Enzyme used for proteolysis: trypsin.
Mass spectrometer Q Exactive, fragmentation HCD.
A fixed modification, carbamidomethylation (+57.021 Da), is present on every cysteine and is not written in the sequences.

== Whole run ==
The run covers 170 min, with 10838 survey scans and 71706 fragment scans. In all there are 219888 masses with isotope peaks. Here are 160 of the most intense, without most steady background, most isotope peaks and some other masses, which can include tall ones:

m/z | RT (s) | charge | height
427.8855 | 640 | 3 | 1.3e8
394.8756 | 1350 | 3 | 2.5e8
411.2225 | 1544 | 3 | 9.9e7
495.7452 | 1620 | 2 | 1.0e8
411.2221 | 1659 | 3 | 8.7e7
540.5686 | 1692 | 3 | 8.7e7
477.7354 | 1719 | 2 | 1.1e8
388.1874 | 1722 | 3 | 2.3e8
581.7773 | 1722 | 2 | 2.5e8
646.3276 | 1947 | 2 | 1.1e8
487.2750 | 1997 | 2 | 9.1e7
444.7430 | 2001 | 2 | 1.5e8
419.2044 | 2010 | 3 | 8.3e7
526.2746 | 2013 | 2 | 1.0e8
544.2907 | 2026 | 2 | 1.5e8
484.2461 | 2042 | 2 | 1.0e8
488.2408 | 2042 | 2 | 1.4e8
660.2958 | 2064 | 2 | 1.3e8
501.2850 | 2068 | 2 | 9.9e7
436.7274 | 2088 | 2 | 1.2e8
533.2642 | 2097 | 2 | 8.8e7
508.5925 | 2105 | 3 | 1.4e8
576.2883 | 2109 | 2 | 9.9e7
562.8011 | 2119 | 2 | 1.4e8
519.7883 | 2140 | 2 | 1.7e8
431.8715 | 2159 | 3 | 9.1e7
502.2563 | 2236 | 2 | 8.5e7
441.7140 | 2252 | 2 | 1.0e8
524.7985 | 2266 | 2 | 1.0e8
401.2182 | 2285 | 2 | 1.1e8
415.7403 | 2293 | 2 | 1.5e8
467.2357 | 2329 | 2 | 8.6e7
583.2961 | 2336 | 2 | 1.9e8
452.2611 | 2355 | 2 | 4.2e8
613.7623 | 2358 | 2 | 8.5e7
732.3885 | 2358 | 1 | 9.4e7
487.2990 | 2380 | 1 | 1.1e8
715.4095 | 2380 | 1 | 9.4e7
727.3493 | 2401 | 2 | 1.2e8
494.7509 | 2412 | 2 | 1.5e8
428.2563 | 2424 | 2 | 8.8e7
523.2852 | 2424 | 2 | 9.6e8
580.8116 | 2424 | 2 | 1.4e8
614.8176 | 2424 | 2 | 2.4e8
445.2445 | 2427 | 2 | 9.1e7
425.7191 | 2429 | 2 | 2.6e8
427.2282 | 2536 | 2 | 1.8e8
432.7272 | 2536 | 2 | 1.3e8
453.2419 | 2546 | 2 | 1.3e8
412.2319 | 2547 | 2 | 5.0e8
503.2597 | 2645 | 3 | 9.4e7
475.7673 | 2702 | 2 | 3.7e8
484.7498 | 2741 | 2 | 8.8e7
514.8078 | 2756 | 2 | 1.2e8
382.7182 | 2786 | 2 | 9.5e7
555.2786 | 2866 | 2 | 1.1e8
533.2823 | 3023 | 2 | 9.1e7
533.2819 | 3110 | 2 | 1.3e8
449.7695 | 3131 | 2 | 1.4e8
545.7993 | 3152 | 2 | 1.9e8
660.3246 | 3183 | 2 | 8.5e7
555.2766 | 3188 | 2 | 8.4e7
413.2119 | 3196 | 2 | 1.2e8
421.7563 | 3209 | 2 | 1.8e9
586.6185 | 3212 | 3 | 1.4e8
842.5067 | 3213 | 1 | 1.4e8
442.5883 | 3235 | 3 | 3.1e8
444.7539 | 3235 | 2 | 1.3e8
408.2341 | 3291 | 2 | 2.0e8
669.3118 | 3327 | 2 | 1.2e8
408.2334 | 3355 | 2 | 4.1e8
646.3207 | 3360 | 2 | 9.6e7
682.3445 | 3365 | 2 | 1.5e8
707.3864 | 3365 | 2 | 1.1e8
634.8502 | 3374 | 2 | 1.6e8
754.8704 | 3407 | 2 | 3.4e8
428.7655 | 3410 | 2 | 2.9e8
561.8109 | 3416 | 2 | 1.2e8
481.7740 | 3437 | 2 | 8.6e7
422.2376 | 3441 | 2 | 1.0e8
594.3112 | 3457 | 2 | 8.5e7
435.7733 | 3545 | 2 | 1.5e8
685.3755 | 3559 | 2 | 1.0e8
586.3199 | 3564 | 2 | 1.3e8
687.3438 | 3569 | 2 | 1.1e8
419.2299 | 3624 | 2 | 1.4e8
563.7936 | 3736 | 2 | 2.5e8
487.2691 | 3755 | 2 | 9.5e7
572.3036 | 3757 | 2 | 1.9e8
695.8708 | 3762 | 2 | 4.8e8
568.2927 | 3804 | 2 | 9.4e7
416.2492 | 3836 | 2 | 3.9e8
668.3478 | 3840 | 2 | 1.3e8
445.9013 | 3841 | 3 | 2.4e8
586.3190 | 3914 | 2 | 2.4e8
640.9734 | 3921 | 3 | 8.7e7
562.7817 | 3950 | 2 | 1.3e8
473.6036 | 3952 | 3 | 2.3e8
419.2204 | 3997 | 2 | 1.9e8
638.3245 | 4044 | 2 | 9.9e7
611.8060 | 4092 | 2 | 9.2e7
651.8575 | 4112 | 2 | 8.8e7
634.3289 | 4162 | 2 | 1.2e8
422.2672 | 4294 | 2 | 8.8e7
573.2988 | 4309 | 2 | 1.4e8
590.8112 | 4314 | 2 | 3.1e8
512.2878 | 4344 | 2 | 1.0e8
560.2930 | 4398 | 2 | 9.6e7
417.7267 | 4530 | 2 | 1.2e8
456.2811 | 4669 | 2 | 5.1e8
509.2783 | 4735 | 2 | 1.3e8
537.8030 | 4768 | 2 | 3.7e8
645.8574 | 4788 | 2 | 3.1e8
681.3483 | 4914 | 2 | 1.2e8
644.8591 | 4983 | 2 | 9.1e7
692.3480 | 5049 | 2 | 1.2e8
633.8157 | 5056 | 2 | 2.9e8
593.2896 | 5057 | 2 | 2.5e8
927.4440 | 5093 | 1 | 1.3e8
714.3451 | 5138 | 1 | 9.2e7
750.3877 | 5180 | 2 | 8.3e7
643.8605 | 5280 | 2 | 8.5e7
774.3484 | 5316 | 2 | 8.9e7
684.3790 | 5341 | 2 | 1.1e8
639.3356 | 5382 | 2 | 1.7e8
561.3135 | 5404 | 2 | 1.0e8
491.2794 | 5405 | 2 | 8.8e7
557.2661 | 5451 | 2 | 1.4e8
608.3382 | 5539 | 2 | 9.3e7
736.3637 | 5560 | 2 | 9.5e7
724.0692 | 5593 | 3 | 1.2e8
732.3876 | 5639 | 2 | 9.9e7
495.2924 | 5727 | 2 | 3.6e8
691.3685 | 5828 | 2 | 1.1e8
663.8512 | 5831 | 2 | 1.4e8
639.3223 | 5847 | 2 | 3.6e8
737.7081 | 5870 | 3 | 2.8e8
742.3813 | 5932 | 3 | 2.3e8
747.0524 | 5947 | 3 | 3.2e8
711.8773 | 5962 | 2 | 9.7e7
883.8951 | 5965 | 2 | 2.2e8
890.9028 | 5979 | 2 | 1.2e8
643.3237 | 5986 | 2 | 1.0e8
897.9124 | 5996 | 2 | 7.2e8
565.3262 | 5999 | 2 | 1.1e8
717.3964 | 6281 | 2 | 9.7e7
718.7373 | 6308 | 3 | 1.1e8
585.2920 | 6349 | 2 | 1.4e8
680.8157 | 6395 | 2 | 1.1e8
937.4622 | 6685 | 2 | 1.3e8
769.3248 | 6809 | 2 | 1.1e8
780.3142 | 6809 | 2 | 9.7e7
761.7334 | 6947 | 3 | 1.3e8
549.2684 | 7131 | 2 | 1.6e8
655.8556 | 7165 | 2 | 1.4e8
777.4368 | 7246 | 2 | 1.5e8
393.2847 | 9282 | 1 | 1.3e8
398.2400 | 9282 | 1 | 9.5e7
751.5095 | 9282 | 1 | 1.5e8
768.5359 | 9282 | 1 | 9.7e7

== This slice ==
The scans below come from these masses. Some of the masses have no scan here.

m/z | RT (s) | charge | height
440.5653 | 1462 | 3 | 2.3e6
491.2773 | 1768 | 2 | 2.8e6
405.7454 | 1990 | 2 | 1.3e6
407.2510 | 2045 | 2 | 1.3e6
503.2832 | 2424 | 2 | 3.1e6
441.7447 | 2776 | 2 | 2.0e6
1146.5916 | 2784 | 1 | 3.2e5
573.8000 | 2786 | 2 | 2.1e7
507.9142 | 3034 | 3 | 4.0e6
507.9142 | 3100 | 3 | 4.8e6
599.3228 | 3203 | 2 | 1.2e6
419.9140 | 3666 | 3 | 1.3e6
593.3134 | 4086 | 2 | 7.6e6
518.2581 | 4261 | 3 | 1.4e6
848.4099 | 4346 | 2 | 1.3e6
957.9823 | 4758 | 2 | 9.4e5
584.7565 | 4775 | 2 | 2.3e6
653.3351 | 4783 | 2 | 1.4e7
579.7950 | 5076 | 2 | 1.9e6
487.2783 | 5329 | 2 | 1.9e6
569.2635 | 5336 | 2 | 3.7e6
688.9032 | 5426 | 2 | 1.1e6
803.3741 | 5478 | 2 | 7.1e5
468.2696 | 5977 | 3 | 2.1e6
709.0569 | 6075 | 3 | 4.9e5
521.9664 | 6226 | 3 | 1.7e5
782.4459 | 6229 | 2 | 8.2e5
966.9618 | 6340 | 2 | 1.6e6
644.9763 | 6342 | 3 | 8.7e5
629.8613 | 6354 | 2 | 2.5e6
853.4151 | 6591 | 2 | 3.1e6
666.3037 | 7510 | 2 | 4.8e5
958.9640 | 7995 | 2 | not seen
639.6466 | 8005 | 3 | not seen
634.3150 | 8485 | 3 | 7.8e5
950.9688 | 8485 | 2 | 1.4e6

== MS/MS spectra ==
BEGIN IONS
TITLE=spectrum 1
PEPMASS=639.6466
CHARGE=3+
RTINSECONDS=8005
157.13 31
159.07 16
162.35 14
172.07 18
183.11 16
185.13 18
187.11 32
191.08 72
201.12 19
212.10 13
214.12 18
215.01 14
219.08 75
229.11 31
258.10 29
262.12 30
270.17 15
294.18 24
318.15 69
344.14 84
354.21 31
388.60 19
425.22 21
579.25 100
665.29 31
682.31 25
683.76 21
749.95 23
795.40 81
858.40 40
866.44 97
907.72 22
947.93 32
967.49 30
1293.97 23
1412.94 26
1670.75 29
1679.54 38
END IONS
Rank 1: M[Oxidation]AVNFIGNSTAIQEMFK
Probability correct: 99%
Explained peaks:
y2 294.18
y3 425.22
y5 682.31
y6 795.40
y7 866.44
y8 967.49
b2 219.08
b3 318.15
b5 579.25
y5-NH3 665.29
a2 191.08
internal AI-CO 157.13
internal GN 172.07
internal AI 185.13
internal VN 214.12
internal QE 258.10
internal NF 262.12

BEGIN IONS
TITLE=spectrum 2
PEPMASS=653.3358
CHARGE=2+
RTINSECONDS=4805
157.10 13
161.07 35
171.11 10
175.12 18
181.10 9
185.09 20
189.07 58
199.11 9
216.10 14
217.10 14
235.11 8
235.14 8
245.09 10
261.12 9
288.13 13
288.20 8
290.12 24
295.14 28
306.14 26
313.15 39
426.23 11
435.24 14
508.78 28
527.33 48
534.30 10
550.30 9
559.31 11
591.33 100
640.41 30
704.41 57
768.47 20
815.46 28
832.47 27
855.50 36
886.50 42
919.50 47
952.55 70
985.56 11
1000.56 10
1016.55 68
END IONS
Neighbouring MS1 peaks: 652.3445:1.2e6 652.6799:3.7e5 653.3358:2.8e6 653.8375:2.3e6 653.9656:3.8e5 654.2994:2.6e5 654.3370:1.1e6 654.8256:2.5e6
Rank 1: GMTPSQIGVM[Oxidation]LR
Probability correct: 99%
Explained peaks:
y1 175.12
y2 288.20
y3 435.24
y4 534.30
y5 591.33
y6 704.41
y7 832.47
y8 919.50
y9 1016.55
y9++ 508.78
y10++ 559.31
b2 189.07
b3 290.12
y5-CH4SO 527.33
y6-CH4SO 640.41
y7-CH4SO 768.47
y8-CH4SO 855.50
y9-CH4SO 952.55
y10-H2O++ 550.30
a2 161.07
internal GV 157.10
internal IG 171.11
internal TP-H2O 181.10
internal PS 185.09
internal TP 199.11
internal SQ 216.10
internal M[Oxidation]L 261.12
internal PSQ-H2O 295.14
internal PSQ 313.15
internal PSQI 426.23

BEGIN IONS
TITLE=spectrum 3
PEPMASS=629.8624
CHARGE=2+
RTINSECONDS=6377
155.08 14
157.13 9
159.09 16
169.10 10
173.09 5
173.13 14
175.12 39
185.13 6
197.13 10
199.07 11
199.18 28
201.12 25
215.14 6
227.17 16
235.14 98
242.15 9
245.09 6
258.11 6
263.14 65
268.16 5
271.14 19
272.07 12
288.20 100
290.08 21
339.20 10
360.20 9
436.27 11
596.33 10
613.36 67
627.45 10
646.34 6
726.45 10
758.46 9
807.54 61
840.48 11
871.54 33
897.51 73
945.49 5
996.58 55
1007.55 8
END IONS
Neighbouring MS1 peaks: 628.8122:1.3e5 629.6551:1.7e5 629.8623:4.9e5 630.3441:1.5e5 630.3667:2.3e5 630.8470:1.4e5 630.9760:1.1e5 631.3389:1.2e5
Rank 1: VYVGNLPLDIR
Probability correct: 99%
Explained peaks:
y1 175.12
y2 288.20
y5 613.36
y6 726.45
y7 840.48
y8 897.51
y9 996.58
b2 263.14
y5-NH3 596.33
a2 235.14
internal VGN 271.14

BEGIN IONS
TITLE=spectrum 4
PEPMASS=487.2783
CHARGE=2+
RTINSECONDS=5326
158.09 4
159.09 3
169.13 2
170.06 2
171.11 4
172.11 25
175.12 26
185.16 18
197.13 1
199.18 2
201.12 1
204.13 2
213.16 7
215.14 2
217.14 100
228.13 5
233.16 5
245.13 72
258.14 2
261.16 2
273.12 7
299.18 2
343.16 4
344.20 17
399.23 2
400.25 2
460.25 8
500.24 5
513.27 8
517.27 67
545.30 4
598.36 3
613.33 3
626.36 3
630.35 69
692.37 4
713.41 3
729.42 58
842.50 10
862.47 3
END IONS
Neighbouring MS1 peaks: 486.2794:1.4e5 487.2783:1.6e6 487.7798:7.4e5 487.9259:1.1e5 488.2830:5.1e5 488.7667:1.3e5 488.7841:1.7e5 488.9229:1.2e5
Rank 1: MLVIGGLDR
Probability correct: 99%
Explained peaks:
y1 175.12
y4 460.25
y5 517.27
y6 630.35
y7 729.42
y8 842.50
b2 245.13
b3 344.20
y1-NH3 158.09
y2-NH3 273.12
y5-NH3 500.24
y6-NH3 613.33
a2 217.14
internal IG 171.11
internal LV-CO 185.16
internal LV 213.16
internal IGG 228.13
internal GGLD 343.16

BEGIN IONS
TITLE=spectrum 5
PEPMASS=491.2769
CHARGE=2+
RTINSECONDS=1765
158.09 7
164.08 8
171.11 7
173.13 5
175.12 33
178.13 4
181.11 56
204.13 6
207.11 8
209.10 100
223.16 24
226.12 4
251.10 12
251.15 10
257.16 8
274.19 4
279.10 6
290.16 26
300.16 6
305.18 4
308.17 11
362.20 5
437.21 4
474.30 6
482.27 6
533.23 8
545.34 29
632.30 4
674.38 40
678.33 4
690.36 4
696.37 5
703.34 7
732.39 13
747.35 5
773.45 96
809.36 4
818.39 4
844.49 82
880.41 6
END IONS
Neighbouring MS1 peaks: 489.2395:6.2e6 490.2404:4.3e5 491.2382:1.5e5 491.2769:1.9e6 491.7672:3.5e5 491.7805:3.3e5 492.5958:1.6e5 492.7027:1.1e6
Rank 1: HAVEASIVR
Probability correct: 99%
Explained peaks:
y1 175.12
y2 274.19
y5 545.34
y6 674.38
y7 773.45
y8 844.49
b2 209.10
b3 308.17
b4 437.21
y1-NH3 158.09
y2-NH3 257.16
b3-H2O 290.16
b7-H2O 690.36
a2 181.11
internal AV 171.11
internal AVE 300.16

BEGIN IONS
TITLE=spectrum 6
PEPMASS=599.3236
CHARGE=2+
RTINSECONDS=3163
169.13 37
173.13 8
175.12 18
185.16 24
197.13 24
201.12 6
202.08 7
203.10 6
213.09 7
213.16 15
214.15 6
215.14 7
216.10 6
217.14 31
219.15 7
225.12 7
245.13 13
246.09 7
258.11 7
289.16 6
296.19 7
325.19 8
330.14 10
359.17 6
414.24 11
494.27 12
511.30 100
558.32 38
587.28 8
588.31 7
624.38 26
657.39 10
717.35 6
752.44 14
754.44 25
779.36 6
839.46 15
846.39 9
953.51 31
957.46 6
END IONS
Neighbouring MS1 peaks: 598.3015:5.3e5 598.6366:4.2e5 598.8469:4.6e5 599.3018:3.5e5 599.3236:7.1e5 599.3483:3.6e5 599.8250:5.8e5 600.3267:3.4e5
Rank 1: LMNSQLPPAAR
Probability correct: 99%
Explained peaks:
y1 175.12
y4 414.24
y5 511.30
y6 624.38
y7 752.44
y8 839.46
y9 953.51
b2 245.13
b3 359.17
y5-NH3 494.27
a2 217.14
internal NS 202.08
internal SQ 216.10
internal MN 246.09
internal NSQ 330.14

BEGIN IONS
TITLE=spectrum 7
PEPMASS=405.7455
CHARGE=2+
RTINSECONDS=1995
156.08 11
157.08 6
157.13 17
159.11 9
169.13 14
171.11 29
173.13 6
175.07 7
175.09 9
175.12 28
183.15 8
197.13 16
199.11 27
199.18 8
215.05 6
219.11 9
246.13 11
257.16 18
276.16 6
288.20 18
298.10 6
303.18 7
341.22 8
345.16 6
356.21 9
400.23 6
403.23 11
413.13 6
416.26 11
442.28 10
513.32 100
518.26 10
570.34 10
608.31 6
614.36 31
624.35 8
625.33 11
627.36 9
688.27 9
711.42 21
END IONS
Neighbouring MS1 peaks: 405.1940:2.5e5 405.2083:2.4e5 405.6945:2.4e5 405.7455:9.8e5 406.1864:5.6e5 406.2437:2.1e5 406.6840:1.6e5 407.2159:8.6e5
Rank 1: VPTPIQR
Probability correct: 95%
Explained peaks:
y1 175.12
y2 303.18
y3 416.26
y4 513.32
y4++ 257.16
y5 614.36
y6 711.42
y6++ 356.21
b2 197.13
a2 169.13
internal PT-CO 171.11
internal PT 199.11

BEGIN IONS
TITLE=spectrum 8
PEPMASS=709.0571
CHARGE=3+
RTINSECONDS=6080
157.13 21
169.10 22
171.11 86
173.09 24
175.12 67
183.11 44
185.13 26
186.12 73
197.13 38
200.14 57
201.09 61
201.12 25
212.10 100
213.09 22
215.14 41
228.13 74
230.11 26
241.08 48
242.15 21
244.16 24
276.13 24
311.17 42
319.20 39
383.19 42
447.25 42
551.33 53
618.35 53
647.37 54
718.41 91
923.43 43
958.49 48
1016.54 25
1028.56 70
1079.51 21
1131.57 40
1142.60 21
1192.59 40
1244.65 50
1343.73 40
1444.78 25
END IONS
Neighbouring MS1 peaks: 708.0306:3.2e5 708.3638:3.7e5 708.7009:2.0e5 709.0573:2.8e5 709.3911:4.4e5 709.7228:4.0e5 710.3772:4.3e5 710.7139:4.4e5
Rank 1: E[Methyl]EGVQTVLINPNVATVQTAK
Probability correct: 15%
Could also be: EE[Methyl]GVQTVLINPNVATVQTAK (15%)
Positional isomers that this scan does not fully resolve.
Explained peaks, taking the likeliest candidate:
y3 319.20
y4 447.25
y6 647.37
y7 718.41
y10 1028.56
y11 1142.60
y18+++ 618.35
y2-H2O 200.14
y2-NH3 201.12

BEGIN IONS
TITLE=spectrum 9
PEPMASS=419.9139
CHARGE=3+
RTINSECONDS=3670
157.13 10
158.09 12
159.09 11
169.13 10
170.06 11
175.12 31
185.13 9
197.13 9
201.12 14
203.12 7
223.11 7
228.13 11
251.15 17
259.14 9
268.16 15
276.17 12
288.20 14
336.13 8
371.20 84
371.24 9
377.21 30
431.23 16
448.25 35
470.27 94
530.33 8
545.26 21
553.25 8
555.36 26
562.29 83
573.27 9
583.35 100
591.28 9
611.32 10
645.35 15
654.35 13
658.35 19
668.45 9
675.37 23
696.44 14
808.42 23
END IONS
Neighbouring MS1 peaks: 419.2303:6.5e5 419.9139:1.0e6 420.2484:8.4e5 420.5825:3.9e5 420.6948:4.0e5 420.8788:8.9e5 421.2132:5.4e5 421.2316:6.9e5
Rank 1: RVDVLLNATTR
Probability correct: 99%
Explained peaks:
y1 175.12
y2 276.17
y3 377.21
y4 448.25
y5 562.29
y6 675.37
b3 371.20
b4 470.27
b5 583.35
b6 696.44
y1-NH3 158.09
y2-NH3 259.14
y4-NH3 431.23
y5-NH3 545.26
y6-NH3 658.35
a5 555.36
a6 668.45
internal LN 228.13

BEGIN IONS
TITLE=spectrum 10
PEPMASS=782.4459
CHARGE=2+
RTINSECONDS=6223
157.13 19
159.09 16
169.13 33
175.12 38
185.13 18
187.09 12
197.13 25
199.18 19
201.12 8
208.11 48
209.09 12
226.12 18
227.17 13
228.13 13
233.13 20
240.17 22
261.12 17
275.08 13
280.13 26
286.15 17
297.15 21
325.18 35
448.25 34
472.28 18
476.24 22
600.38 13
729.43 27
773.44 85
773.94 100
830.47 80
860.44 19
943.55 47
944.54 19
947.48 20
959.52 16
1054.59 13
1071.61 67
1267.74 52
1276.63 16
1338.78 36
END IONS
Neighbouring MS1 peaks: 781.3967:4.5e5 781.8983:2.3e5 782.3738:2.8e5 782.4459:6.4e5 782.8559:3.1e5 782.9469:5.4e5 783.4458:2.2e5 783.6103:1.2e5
Rank 1: QPAPVQITAEQILR
Probability correct: 98%
Explained peaks:
y1 175.12
y6 729.43
y7 830.47
y8 943.55
y8++ 472.28
y9 1071.61
y11 1267.74
y12 1338.78
b2 226.12
b3 297.15
y9-NH3 1054.59
b2-H2O 208.11
b2-NH3 209.09
b3-NH3 280.13
b5-NH3 476.24
prec-H2O++ 773.44
prec-NH3++ 773.94
internal PV-CO 169.13
internal PV 197.13
internal IL-CO 199.18
internal IL 227.17
internal VQ 228.13
internal PVQ 325.18

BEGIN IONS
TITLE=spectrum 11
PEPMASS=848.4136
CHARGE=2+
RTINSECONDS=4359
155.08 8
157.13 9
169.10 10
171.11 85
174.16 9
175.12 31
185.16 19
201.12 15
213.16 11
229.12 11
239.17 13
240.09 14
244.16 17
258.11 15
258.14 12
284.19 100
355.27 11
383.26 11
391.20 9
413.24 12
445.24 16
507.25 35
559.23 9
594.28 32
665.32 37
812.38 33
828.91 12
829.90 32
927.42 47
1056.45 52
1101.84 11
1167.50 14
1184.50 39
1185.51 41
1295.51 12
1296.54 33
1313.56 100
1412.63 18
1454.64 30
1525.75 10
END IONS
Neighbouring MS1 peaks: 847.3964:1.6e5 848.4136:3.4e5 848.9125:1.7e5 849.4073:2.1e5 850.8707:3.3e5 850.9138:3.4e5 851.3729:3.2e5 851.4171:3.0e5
Rank 1: VALVEQEDFASGTSSR
Probability correct: 99%
Explained peaks:
y1 175.12
y5 507.25
y6 594.28
y7 665.32
y8 812.38
y9 927.42
y10 1056.45
y11 1184.50
y12 1313.56
y13 1412.63
b2 171.11
b3 284.19
b4 383.26
y11-NH3 1167.50
y12-NH3 1296.54
a4 355.27
internal LV-CO 185.16
internal VE-CO 201.12
internal LV 213.16
internal VE 229.12
internal EQ-H2O 240.09
internal EQ 258.11
internal ALVE 413.24
y11 isotope 1185.51

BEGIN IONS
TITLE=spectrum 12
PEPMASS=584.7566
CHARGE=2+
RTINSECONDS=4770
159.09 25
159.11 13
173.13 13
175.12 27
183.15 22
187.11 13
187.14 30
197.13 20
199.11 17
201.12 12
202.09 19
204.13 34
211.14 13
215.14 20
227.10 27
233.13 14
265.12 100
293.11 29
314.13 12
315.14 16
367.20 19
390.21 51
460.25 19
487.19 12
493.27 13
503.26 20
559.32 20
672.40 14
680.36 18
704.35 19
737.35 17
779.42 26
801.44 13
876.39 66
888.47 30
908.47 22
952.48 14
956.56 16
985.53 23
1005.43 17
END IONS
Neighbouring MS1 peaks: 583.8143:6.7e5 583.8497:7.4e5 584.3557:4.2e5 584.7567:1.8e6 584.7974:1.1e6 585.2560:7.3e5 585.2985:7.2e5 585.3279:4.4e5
Rank 1: YEGDWQWGK
Probability correct: 80%
Explained peaks:
y2 204.13
y3 390.21
y5 704.35
y7 876.39
y8 1005.43
b2 293.11
y2-NH3 187.11
a2 265.12
internal GDWQ 487.19
imm W 159.09

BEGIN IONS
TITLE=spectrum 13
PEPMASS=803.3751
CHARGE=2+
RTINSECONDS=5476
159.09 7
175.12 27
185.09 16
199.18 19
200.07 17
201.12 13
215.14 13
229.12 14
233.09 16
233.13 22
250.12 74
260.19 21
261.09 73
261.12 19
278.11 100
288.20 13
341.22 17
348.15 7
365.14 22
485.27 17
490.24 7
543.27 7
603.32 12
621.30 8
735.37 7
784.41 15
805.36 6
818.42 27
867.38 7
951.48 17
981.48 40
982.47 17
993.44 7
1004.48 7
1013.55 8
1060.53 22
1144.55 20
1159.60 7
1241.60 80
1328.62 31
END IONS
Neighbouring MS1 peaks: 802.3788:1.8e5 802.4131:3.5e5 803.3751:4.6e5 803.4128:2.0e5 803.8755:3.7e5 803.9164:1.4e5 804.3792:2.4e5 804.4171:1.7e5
Rank 1: NYSPYYNTIDDLK
Probability correct: 99%
Explained peaks:
y2 260.19
y4 490.24
y5 603.32
y7 818.42
y8 981.48
y9 1144.55
y10 1241.60
y10++ 621.30
y11 1328.62
b2 278.11
b3 365.14
b2-NH3 261.09
a2 250.12
internal SP 185.09
internal ID-CO 201.12
internal TI 215.14
internal ID 229.12
internal PY-CO 233.13
internal PY 261.12
internal YSP 348.15

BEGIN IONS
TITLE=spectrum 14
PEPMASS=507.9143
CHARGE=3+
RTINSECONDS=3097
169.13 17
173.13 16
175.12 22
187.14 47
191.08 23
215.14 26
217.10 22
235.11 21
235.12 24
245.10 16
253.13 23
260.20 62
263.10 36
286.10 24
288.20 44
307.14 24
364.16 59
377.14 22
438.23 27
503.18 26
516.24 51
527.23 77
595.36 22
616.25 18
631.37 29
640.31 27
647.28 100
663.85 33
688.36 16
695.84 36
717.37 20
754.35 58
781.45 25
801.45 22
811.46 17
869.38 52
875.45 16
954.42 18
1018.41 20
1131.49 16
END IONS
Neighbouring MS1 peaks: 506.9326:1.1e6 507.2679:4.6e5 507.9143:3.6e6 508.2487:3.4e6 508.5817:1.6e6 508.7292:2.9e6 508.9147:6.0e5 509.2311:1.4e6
Rank 1: no reliable match

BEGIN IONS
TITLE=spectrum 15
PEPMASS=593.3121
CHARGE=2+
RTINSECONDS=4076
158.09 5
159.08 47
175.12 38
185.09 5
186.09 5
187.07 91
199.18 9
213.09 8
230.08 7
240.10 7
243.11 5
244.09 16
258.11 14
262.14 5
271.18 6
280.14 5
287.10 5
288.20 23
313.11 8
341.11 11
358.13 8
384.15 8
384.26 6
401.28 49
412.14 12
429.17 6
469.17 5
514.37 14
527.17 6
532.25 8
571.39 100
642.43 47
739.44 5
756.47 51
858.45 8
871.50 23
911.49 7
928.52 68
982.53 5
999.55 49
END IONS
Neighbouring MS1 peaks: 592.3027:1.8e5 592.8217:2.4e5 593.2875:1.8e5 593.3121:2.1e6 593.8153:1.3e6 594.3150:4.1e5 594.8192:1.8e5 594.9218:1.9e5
Rank 1: GEAGDNIGALLR
Probability correct: 99%
Explained peaks:
y1 175.12
y2 288.20
y3 401.28
y6 642.43
y7 756.47
y8 871.50
y9 928.52
y10 999.55
b2 187.07
b3 258.11
y1-NH3 158.09
y2-NH3 271.18
y3-NH3 384.26
y7-NH3 739.44
y9-NH3 911.49
y10-NH3 982.53
b3-H2O 240.10
b5-H2O 412.14
b6-NH3 527.17
a2 159.08
internal DN 230.08
internal AGD 244.09
internal GDN 287.10
internal AGDN 358.13

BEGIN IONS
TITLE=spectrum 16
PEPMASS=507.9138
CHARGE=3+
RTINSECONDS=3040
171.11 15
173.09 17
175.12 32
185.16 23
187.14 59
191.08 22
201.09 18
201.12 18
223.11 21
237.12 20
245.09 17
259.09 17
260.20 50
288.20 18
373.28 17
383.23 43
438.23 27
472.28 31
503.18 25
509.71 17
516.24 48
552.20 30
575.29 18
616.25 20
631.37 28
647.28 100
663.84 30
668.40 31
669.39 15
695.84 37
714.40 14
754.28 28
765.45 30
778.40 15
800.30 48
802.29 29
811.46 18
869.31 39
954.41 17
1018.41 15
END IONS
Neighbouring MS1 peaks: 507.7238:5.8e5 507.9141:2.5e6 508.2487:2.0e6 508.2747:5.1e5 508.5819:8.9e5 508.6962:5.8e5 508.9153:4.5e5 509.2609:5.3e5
Rank 1: MSE[Methyl]RD[Methyl]PM[Oxidation]EEIIK
Probability correct: 35%
Could also be: MSER[Methyl]D[Methyl]PM[Oxidation]EEIIK (30%); MSE[Methyl]R[Methyl]DPM[Oxidation]EEIIK (25%)
Positional isomers that this scan does not fully resolve.
Explained peaks, taking the likeliest candidate:
y2 260.20
y3 373.28
y3++ 187.14
y5 631.37
y6 778.40
y7++ 438.23
y11++ 695.84
b5 647.28
y6-CH4SO 714.40
y7-CH4SO 811.46
y11-CH4SO++ 663.84
a2 191.08
internal D[Methyl]PM[Oxidation]E 503.18
internal SE[Methyl]RD[Methyl] 516.24

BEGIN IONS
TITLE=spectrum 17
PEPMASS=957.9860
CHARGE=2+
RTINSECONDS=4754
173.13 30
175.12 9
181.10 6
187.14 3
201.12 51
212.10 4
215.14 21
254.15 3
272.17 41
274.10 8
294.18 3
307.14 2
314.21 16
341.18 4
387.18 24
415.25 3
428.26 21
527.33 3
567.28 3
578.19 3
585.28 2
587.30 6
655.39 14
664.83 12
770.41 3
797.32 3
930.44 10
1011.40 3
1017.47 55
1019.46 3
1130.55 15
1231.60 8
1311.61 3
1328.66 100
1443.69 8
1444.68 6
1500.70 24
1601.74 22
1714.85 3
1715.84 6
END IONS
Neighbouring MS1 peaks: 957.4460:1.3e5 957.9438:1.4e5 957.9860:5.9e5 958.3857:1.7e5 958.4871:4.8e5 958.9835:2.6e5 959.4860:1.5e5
Rank 1: TVITGDPTISCDQVGVPR
Probability correct: 99%
Explained peaks:
y1 175.12
y2 272.17
y4 428.26
y5 527.33
y6 655.39
y7 770.41
y8 930.44
y9 1017.47
y10 1130.55
y11 1231.60
y12 1328.66
y12++ 664.83
y13 1443.69
y14 1500.70
y15 1601.74
y16 1714.85
b2 201.12
b3 314.21
b4 415.25
b6 587.30
a2 173.13
internal IT-CO 187.14
internal IT 215.14
internal GVP 254.15
internal TGD 274.10
internal ITGD 387.18
y16 isotope 1715.84

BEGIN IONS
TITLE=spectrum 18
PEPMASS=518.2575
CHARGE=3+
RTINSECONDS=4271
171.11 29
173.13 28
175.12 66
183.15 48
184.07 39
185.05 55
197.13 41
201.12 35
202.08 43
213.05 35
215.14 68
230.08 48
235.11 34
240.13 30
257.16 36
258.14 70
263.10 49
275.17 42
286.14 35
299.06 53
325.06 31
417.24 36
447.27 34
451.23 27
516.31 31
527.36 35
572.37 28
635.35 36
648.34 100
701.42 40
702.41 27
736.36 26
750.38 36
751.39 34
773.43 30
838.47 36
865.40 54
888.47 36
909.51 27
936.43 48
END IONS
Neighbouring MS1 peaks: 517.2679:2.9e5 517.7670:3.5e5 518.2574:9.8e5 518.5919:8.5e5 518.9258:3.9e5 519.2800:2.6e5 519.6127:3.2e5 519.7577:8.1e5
Rank 1: NDEADVAHELALQK
Probability correct: 90%
Explained peaks:
y2 275.17
y5 572.37
y6 701.42
y7 838.47
y8 909.51
b2 230.08
y2-H2O 257.16
y2-NH3 258.14
b2-NH3 213.05
a2 202.08
internal ADV 286.14
internal AHEL 451.23

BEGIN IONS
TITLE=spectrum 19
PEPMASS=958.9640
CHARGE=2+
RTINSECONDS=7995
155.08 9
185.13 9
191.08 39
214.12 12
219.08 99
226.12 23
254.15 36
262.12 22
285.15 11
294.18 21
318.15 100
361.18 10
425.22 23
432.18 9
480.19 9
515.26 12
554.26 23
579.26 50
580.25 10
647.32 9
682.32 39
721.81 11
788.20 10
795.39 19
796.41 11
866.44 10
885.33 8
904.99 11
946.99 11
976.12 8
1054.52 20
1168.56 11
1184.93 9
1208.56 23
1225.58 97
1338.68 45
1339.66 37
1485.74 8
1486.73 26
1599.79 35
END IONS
The same neutral mass as scan 1, at another charge and at about the same time. Recurring here: scan 1's b2, b3, b5, y2, y3, y5, y6 and y7.
Rank 1: M[Oxidation]AVNFIGNSTAIQEMFK
Probability correct: 99%
Explained peaks:
y2 294.18
y3 425.22
y4 554.26
y5 682.32
y6 795.39
y7 866.44
y9 1054.52
y10 1168.56
y11 1225.58
y12 1338.68
y13 1485.74
y14 1599.79
b2 219.08
b3 318.15
b4 432.18
b5 579.26
y11-NH3 1208.56
b2-CH4SO 155.08
b3-CH4SO 254.15
b5-CH4SO 515.26
a2 191.08
internal AI 185.13
internal VN 214.12
internal NF 262.12
internal AVN 285.15
internal VNF 361.18

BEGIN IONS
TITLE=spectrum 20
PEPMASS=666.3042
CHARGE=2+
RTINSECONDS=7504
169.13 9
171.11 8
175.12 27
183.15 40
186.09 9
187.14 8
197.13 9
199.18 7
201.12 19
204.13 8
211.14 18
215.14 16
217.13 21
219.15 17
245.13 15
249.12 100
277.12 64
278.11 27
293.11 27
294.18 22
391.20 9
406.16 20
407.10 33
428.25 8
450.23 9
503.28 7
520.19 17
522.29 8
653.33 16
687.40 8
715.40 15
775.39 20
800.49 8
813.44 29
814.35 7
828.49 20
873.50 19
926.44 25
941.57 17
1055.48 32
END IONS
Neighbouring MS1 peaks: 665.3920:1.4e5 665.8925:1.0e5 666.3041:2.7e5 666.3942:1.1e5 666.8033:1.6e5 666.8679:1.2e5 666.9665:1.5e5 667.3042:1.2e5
Rank 1: FEELCMDLFK
Probability correct: 80%
Explained peaks:
y2 294.18
y4 522.29
y5 653.33
y7 926.44
y8 1055.48
b2 277.12
b3 406.16
a2 249.12
internal CMD 407.10
internal LCMD 520.19

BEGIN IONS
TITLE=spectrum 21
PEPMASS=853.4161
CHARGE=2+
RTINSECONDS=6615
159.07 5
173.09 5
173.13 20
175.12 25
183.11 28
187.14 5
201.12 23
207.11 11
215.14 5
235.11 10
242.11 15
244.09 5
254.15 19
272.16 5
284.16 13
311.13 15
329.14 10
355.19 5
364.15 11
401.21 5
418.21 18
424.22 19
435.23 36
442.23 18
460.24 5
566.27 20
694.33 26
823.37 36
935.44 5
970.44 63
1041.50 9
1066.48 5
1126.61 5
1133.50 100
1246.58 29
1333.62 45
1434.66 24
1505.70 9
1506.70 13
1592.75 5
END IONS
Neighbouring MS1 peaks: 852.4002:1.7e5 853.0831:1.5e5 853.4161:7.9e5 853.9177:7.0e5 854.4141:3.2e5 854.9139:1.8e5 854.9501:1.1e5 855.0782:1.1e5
Rank 1: unidentified

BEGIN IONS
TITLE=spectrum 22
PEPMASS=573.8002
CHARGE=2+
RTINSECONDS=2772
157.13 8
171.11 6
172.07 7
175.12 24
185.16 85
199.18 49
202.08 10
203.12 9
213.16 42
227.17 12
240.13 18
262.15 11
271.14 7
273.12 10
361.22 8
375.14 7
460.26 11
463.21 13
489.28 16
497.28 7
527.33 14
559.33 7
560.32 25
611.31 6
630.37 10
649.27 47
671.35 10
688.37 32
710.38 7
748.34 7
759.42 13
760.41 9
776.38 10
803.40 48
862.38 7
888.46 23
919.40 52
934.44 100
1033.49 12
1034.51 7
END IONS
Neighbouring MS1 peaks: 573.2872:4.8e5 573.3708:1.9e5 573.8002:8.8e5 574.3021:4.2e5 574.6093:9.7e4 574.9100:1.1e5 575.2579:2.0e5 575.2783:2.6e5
Rank 1: LVMDQAQVSR
Probability correct: 99%
Explained peaks:
y1 175.12
y2 262.15
y3 361.22
y4 489.28
y5 560.32
y6 688.37
y7 803.40
y8 934.44
b2 213.16
y6-NH3 671.35
a2 185.16

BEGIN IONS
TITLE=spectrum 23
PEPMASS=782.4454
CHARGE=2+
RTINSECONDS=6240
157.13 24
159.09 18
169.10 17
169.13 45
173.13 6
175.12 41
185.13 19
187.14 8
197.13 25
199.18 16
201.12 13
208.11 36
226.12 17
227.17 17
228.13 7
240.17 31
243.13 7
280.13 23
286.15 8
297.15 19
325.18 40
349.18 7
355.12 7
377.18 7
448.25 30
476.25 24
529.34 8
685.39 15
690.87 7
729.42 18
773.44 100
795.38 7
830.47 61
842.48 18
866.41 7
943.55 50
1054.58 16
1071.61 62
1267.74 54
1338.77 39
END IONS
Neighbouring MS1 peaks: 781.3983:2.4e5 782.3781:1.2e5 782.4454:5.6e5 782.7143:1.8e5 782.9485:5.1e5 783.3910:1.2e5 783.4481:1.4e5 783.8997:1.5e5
Same precursor as scan 10 and at about the same time. The peaks in common include that scan's b3, y1, y6, y7, y8, y9, y11 and y12.
Rank 1: QPAPVQITAEQILR
Probability correct: 99%
Explained peaks:
y1 175.12
y4 529.34
y6 729.42
y7 830.47
y8 943.55
y9 1071.61
y11 1267.74
y12 1338.77
b2 226.12
b3 297.15
y9-NH3 1054.58
b2-H2O 208.11
b3-NH3 280.13
b4-NH3 377.18
b5-NH3 476.25
prec-H2O++ 773.44
internal PA 169.10
internal PV-CO 169.13
internal PV 197.13
internal IL-CO 199.18
internal IL 227.17
internal VQ 228.13
internal PVQ 325.18

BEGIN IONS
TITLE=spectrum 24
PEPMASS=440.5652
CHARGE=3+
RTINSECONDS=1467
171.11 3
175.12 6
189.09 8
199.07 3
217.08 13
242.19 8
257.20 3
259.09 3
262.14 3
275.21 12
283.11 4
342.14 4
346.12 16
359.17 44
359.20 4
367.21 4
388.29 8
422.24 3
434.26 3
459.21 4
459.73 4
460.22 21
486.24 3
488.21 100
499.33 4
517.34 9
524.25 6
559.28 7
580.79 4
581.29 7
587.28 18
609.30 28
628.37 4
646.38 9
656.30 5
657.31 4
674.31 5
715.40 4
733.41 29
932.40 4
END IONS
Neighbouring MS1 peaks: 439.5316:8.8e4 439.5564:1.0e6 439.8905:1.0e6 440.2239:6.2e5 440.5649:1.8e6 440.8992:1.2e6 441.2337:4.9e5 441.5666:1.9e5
Rank 1: RSDEVSQ[Deamidated]ELKK
Probability correct: 99%
Explained peaks:
y2 275.21
y3 388.29
y5 646.38
y6 733.41
y6++ 367.21
b3 359.17
b4 488.21
b5 587.28
b6 674.31
b8 932.40
y2-H2O 257.20
y4-H2O 499.33
y5-H2O 628.37
y6-H2O 715.40
b3-NH3 342.14
b6-H2O 656.30
a4 460.22
a5 559.28
internal SQ[Deamidated]-CO 189.09
internal SQ[Deamidated]-H2O 199.07
internal SQ[Deamidated] 217.08
internal LK 242.19
internal Q[Deamidated]E 259.09
internal SQ[Deamidated]E 346.12
internal SQ[Deamidated]EL 459.21

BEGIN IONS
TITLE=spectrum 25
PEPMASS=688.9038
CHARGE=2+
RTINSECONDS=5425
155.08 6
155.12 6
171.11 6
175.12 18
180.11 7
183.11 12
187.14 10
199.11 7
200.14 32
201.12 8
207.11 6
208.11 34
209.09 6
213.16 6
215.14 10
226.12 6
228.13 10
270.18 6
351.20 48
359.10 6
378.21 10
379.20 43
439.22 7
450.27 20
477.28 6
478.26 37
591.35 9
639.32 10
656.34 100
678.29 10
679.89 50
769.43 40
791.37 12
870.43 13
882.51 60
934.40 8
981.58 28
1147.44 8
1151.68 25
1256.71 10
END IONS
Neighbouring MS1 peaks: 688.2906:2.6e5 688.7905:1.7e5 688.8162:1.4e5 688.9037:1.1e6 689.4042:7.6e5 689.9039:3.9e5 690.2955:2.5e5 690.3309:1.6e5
Rank 1: QPGLVLLPAAQNR
Probability correct: 99%
Explained peaks:
y1 175.12
y6 656.34
y7 769.43
y8 882.51
y9 981.58
y11 1151.68
b2 226.12
y6-NH3 639.32
b2-H2O 208.11
b2-NH3 209.09
b4-H2O 378.21
b4-NH3 379.20
b5-H2O 477.28
b5-NH3 478.26
b6-NH3 591.35
prec-H2O++ 679.89
internal PG 155.08
internal GL 171.11
internal LV 213.16
internal GLV 270.18

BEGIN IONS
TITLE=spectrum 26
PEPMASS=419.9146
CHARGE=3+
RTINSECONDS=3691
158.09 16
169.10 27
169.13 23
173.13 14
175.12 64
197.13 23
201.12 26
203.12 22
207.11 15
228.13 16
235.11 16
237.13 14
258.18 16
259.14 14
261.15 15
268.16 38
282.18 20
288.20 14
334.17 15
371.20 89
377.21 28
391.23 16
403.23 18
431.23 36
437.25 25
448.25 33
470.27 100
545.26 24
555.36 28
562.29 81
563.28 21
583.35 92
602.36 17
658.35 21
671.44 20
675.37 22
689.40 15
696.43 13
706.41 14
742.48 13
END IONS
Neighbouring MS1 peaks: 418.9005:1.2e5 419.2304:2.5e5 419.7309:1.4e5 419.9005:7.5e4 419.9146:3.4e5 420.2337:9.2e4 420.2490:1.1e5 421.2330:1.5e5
The same precursor as scan 9 and at about the same time. The peaks in common include that scan's b4, b5, b6, y1, y3, y4, y5 and y6.
Rank 1: RVDVLLNATTR
Probability correct: 99%
Explained peaks:
y1 175.12
y3 377.21
y4 448.25
y5 562.29
y6 675.37
b3 371.20
b4 470.27
b5 583.35
b6 696.43
y1-NH3 158.09
y2-NH3 259.14
y4-NH3 431.23
y5-NH3 545.26
y6-NH3 658.35
a5 555.36
internal LN 228.13

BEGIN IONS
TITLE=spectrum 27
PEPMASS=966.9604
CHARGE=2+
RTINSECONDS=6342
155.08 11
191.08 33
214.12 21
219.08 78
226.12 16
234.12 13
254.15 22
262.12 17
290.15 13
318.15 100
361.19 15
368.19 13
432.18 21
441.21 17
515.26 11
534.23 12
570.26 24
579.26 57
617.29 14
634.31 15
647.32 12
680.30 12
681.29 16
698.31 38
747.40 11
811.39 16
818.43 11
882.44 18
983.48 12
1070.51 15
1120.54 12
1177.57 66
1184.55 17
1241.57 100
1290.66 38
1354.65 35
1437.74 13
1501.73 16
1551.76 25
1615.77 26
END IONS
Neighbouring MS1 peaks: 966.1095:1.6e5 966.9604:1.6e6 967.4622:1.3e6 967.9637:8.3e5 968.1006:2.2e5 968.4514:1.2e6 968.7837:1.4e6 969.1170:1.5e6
Compared with scan 1, this peptide measures about 15.99 Da heavier. The peaks in common include that scan's b2, b3 and b5. Shifted by that mass: scan 1's y3 to 441.21, y5 to 698.31, y6 to 811.39, y7 to 882.44, y8 to 983.48.
Rank 1: M[Oxidation]AVNFIGNSTAIQEM[Oxidation]FK
Probability correct: 99%
Explained peaks:
y3 441.21
y4 570.26
y5 698.31
y6 811.39
y7 882.44
y8 983.48
y9 1070.51
y10 1184.55
y11 1241.57
y12 1354.65
y13 1501.73
y14 1615.77
b2 219.08
b3 318.15
b5 579.26
y5-CH4SO 634.31
y5-H2O 680.30
y5-NH3 681.29
y6-CH4SO 747.40
y7-CH4SO 818.43
y11-CH4SO 1177.57
y12-CH4SO 1290.66
y13-CH4SO 1437.74
b2-CH4SO 155.08
b3-CH4SO 254.15
b4-CH4SO 368.19
b5-CH4SO 515.26
a2 191.08
a3 290.15
internal VN 214.12
internal NF-CO 234.12
internal NF 262.12
internal VNF 361.19

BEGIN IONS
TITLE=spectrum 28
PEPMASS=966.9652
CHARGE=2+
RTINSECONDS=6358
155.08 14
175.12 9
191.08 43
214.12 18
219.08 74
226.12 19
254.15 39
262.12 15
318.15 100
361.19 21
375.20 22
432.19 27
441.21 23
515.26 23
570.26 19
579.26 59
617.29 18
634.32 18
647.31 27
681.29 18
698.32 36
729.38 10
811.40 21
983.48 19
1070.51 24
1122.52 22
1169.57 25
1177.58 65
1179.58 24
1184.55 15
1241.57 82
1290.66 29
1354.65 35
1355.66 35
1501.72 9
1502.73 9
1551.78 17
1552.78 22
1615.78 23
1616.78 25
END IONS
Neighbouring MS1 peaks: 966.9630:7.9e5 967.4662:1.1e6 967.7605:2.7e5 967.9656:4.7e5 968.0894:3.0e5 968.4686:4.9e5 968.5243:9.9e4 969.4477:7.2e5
The same precursor as scan 27 and at about the same time. Shared peaks include that scan's y6, y8, y9, y10, y11, y12, y13 and y14.
Rank 1: M[Oxidation]AVNFIGNSTAIQEM[Oxidation]FK
Probability correct: 99%
Explained peaks:
y3 441.21
y4 570.26
y5 698.32
y6 811.40
y8 983.48
y9 1070.51
y10 1184.55
y11 1241.57
y12 1354.65
y13 1501.72
y14 1615.78
b2 219.08
b3 318.15
b4 432.19
b5 579.26
b11 1122.52
y5-CH4SO 634.32
y5-NH3 681.29
y11-CH4SO 1177.58
y12-CH4SO 1290.66
b2-CH4SO 155.08
b3-CH4SO 254.15
b5-CH4SO 515.26
a2 191.08
internal VN 214.12
internal NF 262.12
internal VNF 361.19
internal NFI 375.20
y12 isotope 1355.66
y13 isotope 1502.73
y14 isotope 1616.78

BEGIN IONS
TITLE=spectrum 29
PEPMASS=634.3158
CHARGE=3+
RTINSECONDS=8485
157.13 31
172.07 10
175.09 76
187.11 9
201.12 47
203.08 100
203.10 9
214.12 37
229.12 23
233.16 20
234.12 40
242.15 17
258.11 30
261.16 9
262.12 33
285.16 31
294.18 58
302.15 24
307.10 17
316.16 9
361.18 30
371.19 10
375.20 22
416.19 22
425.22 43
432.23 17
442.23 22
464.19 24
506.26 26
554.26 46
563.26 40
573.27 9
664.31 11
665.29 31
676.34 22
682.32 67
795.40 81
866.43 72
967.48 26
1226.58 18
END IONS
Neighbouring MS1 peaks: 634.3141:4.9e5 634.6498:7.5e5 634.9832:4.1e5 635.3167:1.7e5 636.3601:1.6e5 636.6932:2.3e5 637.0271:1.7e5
Against scan 19, this peptide measures about 15.99 Da lighter. Shared peaks include that scan's y2, y3, y4, y5, y6 and y7. Moved by the same mass: scan 19's b2 to 203.08, b3 to 302.15, b4 to 416.19, b5 to 563.26.
Rank 1: MAVNFIGNSTAIQEMFK
Probability correct: 99%
Explained peaks:
y2 294.18
y3 425.22
y4 554.26
y5 682.32
y6 795.40
y7 866.43
y8 967.48
b2 203.08
b3 302.15
b4 416.19
b5 563.26
b6 676.34
y5-H2O 664.31
y5-NH3 665.29
a2 175.09
internal GN 172.07
internal VN 214.12
internal FI-CO 233.16
internal NF-CO 234.12
internal IQ 242.15
internal QE 258.11
internal FI 261.16
internal NF 262.12
internal AVN 285.16
internal VNF 361.18
internal IQE 371.19
internal NFI 375.20
internal AIQE 442.23

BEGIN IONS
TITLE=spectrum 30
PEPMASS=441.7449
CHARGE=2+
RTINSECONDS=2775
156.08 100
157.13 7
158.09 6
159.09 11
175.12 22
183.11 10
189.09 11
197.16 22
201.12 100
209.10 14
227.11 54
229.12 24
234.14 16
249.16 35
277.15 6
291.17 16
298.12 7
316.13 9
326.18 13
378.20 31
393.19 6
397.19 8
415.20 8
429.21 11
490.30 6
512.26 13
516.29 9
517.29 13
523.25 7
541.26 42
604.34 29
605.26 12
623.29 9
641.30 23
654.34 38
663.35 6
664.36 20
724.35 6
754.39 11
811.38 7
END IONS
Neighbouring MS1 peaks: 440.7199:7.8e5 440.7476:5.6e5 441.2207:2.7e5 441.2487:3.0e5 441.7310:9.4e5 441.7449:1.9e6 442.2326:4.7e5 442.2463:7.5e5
Rank 1: KIEWVAH
Probability correct: 99%
Explained peaks:
y1 156.08
y2 227.11
y3 326.18
y4 512.26
y5 641.30
y6 754.39
y2-H2O 209.10
y5-H2O 623.29
internal EWV-H2O 397.19
internal EWV 415.20
internal IEW 429.21
imm W 159.09

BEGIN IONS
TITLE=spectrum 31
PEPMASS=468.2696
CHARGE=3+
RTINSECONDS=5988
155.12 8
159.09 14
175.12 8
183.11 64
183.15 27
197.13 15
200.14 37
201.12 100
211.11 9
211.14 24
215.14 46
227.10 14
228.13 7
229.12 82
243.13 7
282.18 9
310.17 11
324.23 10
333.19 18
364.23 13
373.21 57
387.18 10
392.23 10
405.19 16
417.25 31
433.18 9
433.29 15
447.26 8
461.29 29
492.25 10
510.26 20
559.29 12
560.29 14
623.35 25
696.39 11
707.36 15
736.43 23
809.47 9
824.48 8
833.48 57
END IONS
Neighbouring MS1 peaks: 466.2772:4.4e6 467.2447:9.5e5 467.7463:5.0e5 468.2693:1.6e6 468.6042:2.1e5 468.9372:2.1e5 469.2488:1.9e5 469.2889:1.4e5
Rank 1: EVVELPLLHPEK
Probability correct: 99%
Explained peaks:
y3 373.21
y4 510.26
y5 623.35
y6 736.43
y7 833.48
y7++ 417.25
b2 229.12
y4-H2O 492.25
b2-H2O 211.11
b3-H2O 310.17
a2 201.12
internal LP-CO 183.15
internal LP 211.14
internal EL-CO 215.14
internal PE 227.10
internal EL 243.13
internal LPL 324.23
internal LLH 364.23
internal PLLH 461.29

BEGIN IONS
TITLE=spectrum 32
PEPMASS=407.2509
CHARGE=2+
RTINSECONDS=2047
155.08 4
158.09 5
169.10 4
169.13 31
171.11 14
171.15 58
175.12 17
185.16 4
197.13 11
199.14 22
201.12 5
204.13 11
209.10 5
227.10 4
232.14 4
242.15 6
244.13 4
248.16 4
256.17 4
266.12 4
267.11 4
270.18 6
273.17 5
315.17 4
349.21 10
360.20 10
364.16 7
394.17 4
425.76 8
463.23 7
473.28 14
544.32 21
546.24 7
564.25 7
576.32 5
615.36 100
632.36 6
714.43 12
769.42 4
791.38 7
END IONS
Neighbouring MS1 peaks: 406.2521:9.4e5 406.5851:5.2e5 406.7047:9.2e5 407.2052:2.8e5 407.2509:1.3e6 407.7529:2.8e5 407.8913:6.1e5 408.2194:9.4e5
Rank 1: VVAALQGR
Probability correct: 98%
Explained peaks:
y1 175.12
y2 232.14
y3 360.20
y4 473.28
y5 544.32
y6 615.36
y7 714.43
b2 199.14
b3 270.18
y1-NH3 158.09
a2 171.15
internal VA 171.11
internal LQ 242.15
internal AAL 256.17

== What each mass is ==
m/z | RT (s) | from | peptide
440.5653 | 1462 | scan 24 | RSDEVSQ[Deamidated]ELKK
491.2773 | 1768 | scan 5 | HAVEASIVR
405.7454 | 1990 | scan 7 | VPTPIQR
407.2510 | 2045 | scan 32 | VVAALQGR
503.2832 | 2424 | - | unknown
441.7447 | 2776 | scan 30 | KIEWVAH
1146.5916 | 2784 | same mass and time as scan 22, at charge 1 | LVMDQAQVSR
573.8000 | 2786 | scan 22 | LVMDQAQVSR
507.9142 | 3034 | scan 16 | MSE[Methyl]RD[Methyl]PM[Oxidation]EEIIK (site uncertain)
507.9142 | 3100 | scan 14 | unknown
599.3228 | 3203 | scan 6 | LMNSQLPPAAR
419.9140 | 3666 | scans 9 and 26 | RVDVLLNATTR
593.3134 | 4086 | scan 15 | GEAGDNIGALLR
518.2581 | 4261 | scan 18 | NDEADVAHELALQK
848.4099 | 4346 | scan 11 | VALVEQEDFASGTSSR
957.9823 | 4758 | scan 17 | TVITGDPTISCDQVGVPR
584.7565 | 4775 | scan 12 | YEGDWQWGK (uncertain)
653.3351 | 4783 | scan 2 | GMTPSQIGVM[Oxidation]LR
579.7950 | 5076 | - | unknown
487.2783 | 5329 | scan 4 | MLVIGGLDR
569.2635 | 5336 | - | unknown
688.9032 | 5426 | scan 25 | QPGLVLLPAAQNR
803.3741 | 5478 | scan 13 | NYSPYYNTIDDLK
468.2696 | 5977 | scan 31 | EVVELPLLHPEK
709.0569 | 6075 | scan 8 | E[Methyl]EGVQTVLINPNVATVQTAK (only a guess)
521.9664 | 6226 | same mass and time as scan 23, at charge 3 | QPAPVQITAEQILR
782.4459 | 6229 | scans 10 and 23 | QPAPVQITAEQILR
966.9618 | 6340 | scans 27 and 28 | M[Oxidation]AVNFIGNSTAIQEM[Oxidation]FK
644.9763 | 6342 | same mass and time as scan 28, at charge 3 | M[Oxidation]AVNFIGNSTAIQEM[Oxidation]FK
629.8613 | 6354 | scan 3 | VYVGNLPLDIR
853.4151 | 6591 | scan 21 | unknown
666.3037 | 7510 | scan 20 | FEELCMDLFK (uncertain)
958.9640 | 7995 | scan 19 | M[Oxidation]AVNFIGNSTAIQEMFK
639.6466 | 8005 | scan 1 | M[Oxidation]AVNFIGNSTAIQEMFK
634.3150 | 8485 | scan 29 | MAVNFIGNSTAIQEMFK
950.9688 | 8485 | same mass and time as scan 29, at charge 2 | MAVNFIGNSTAIQEMFK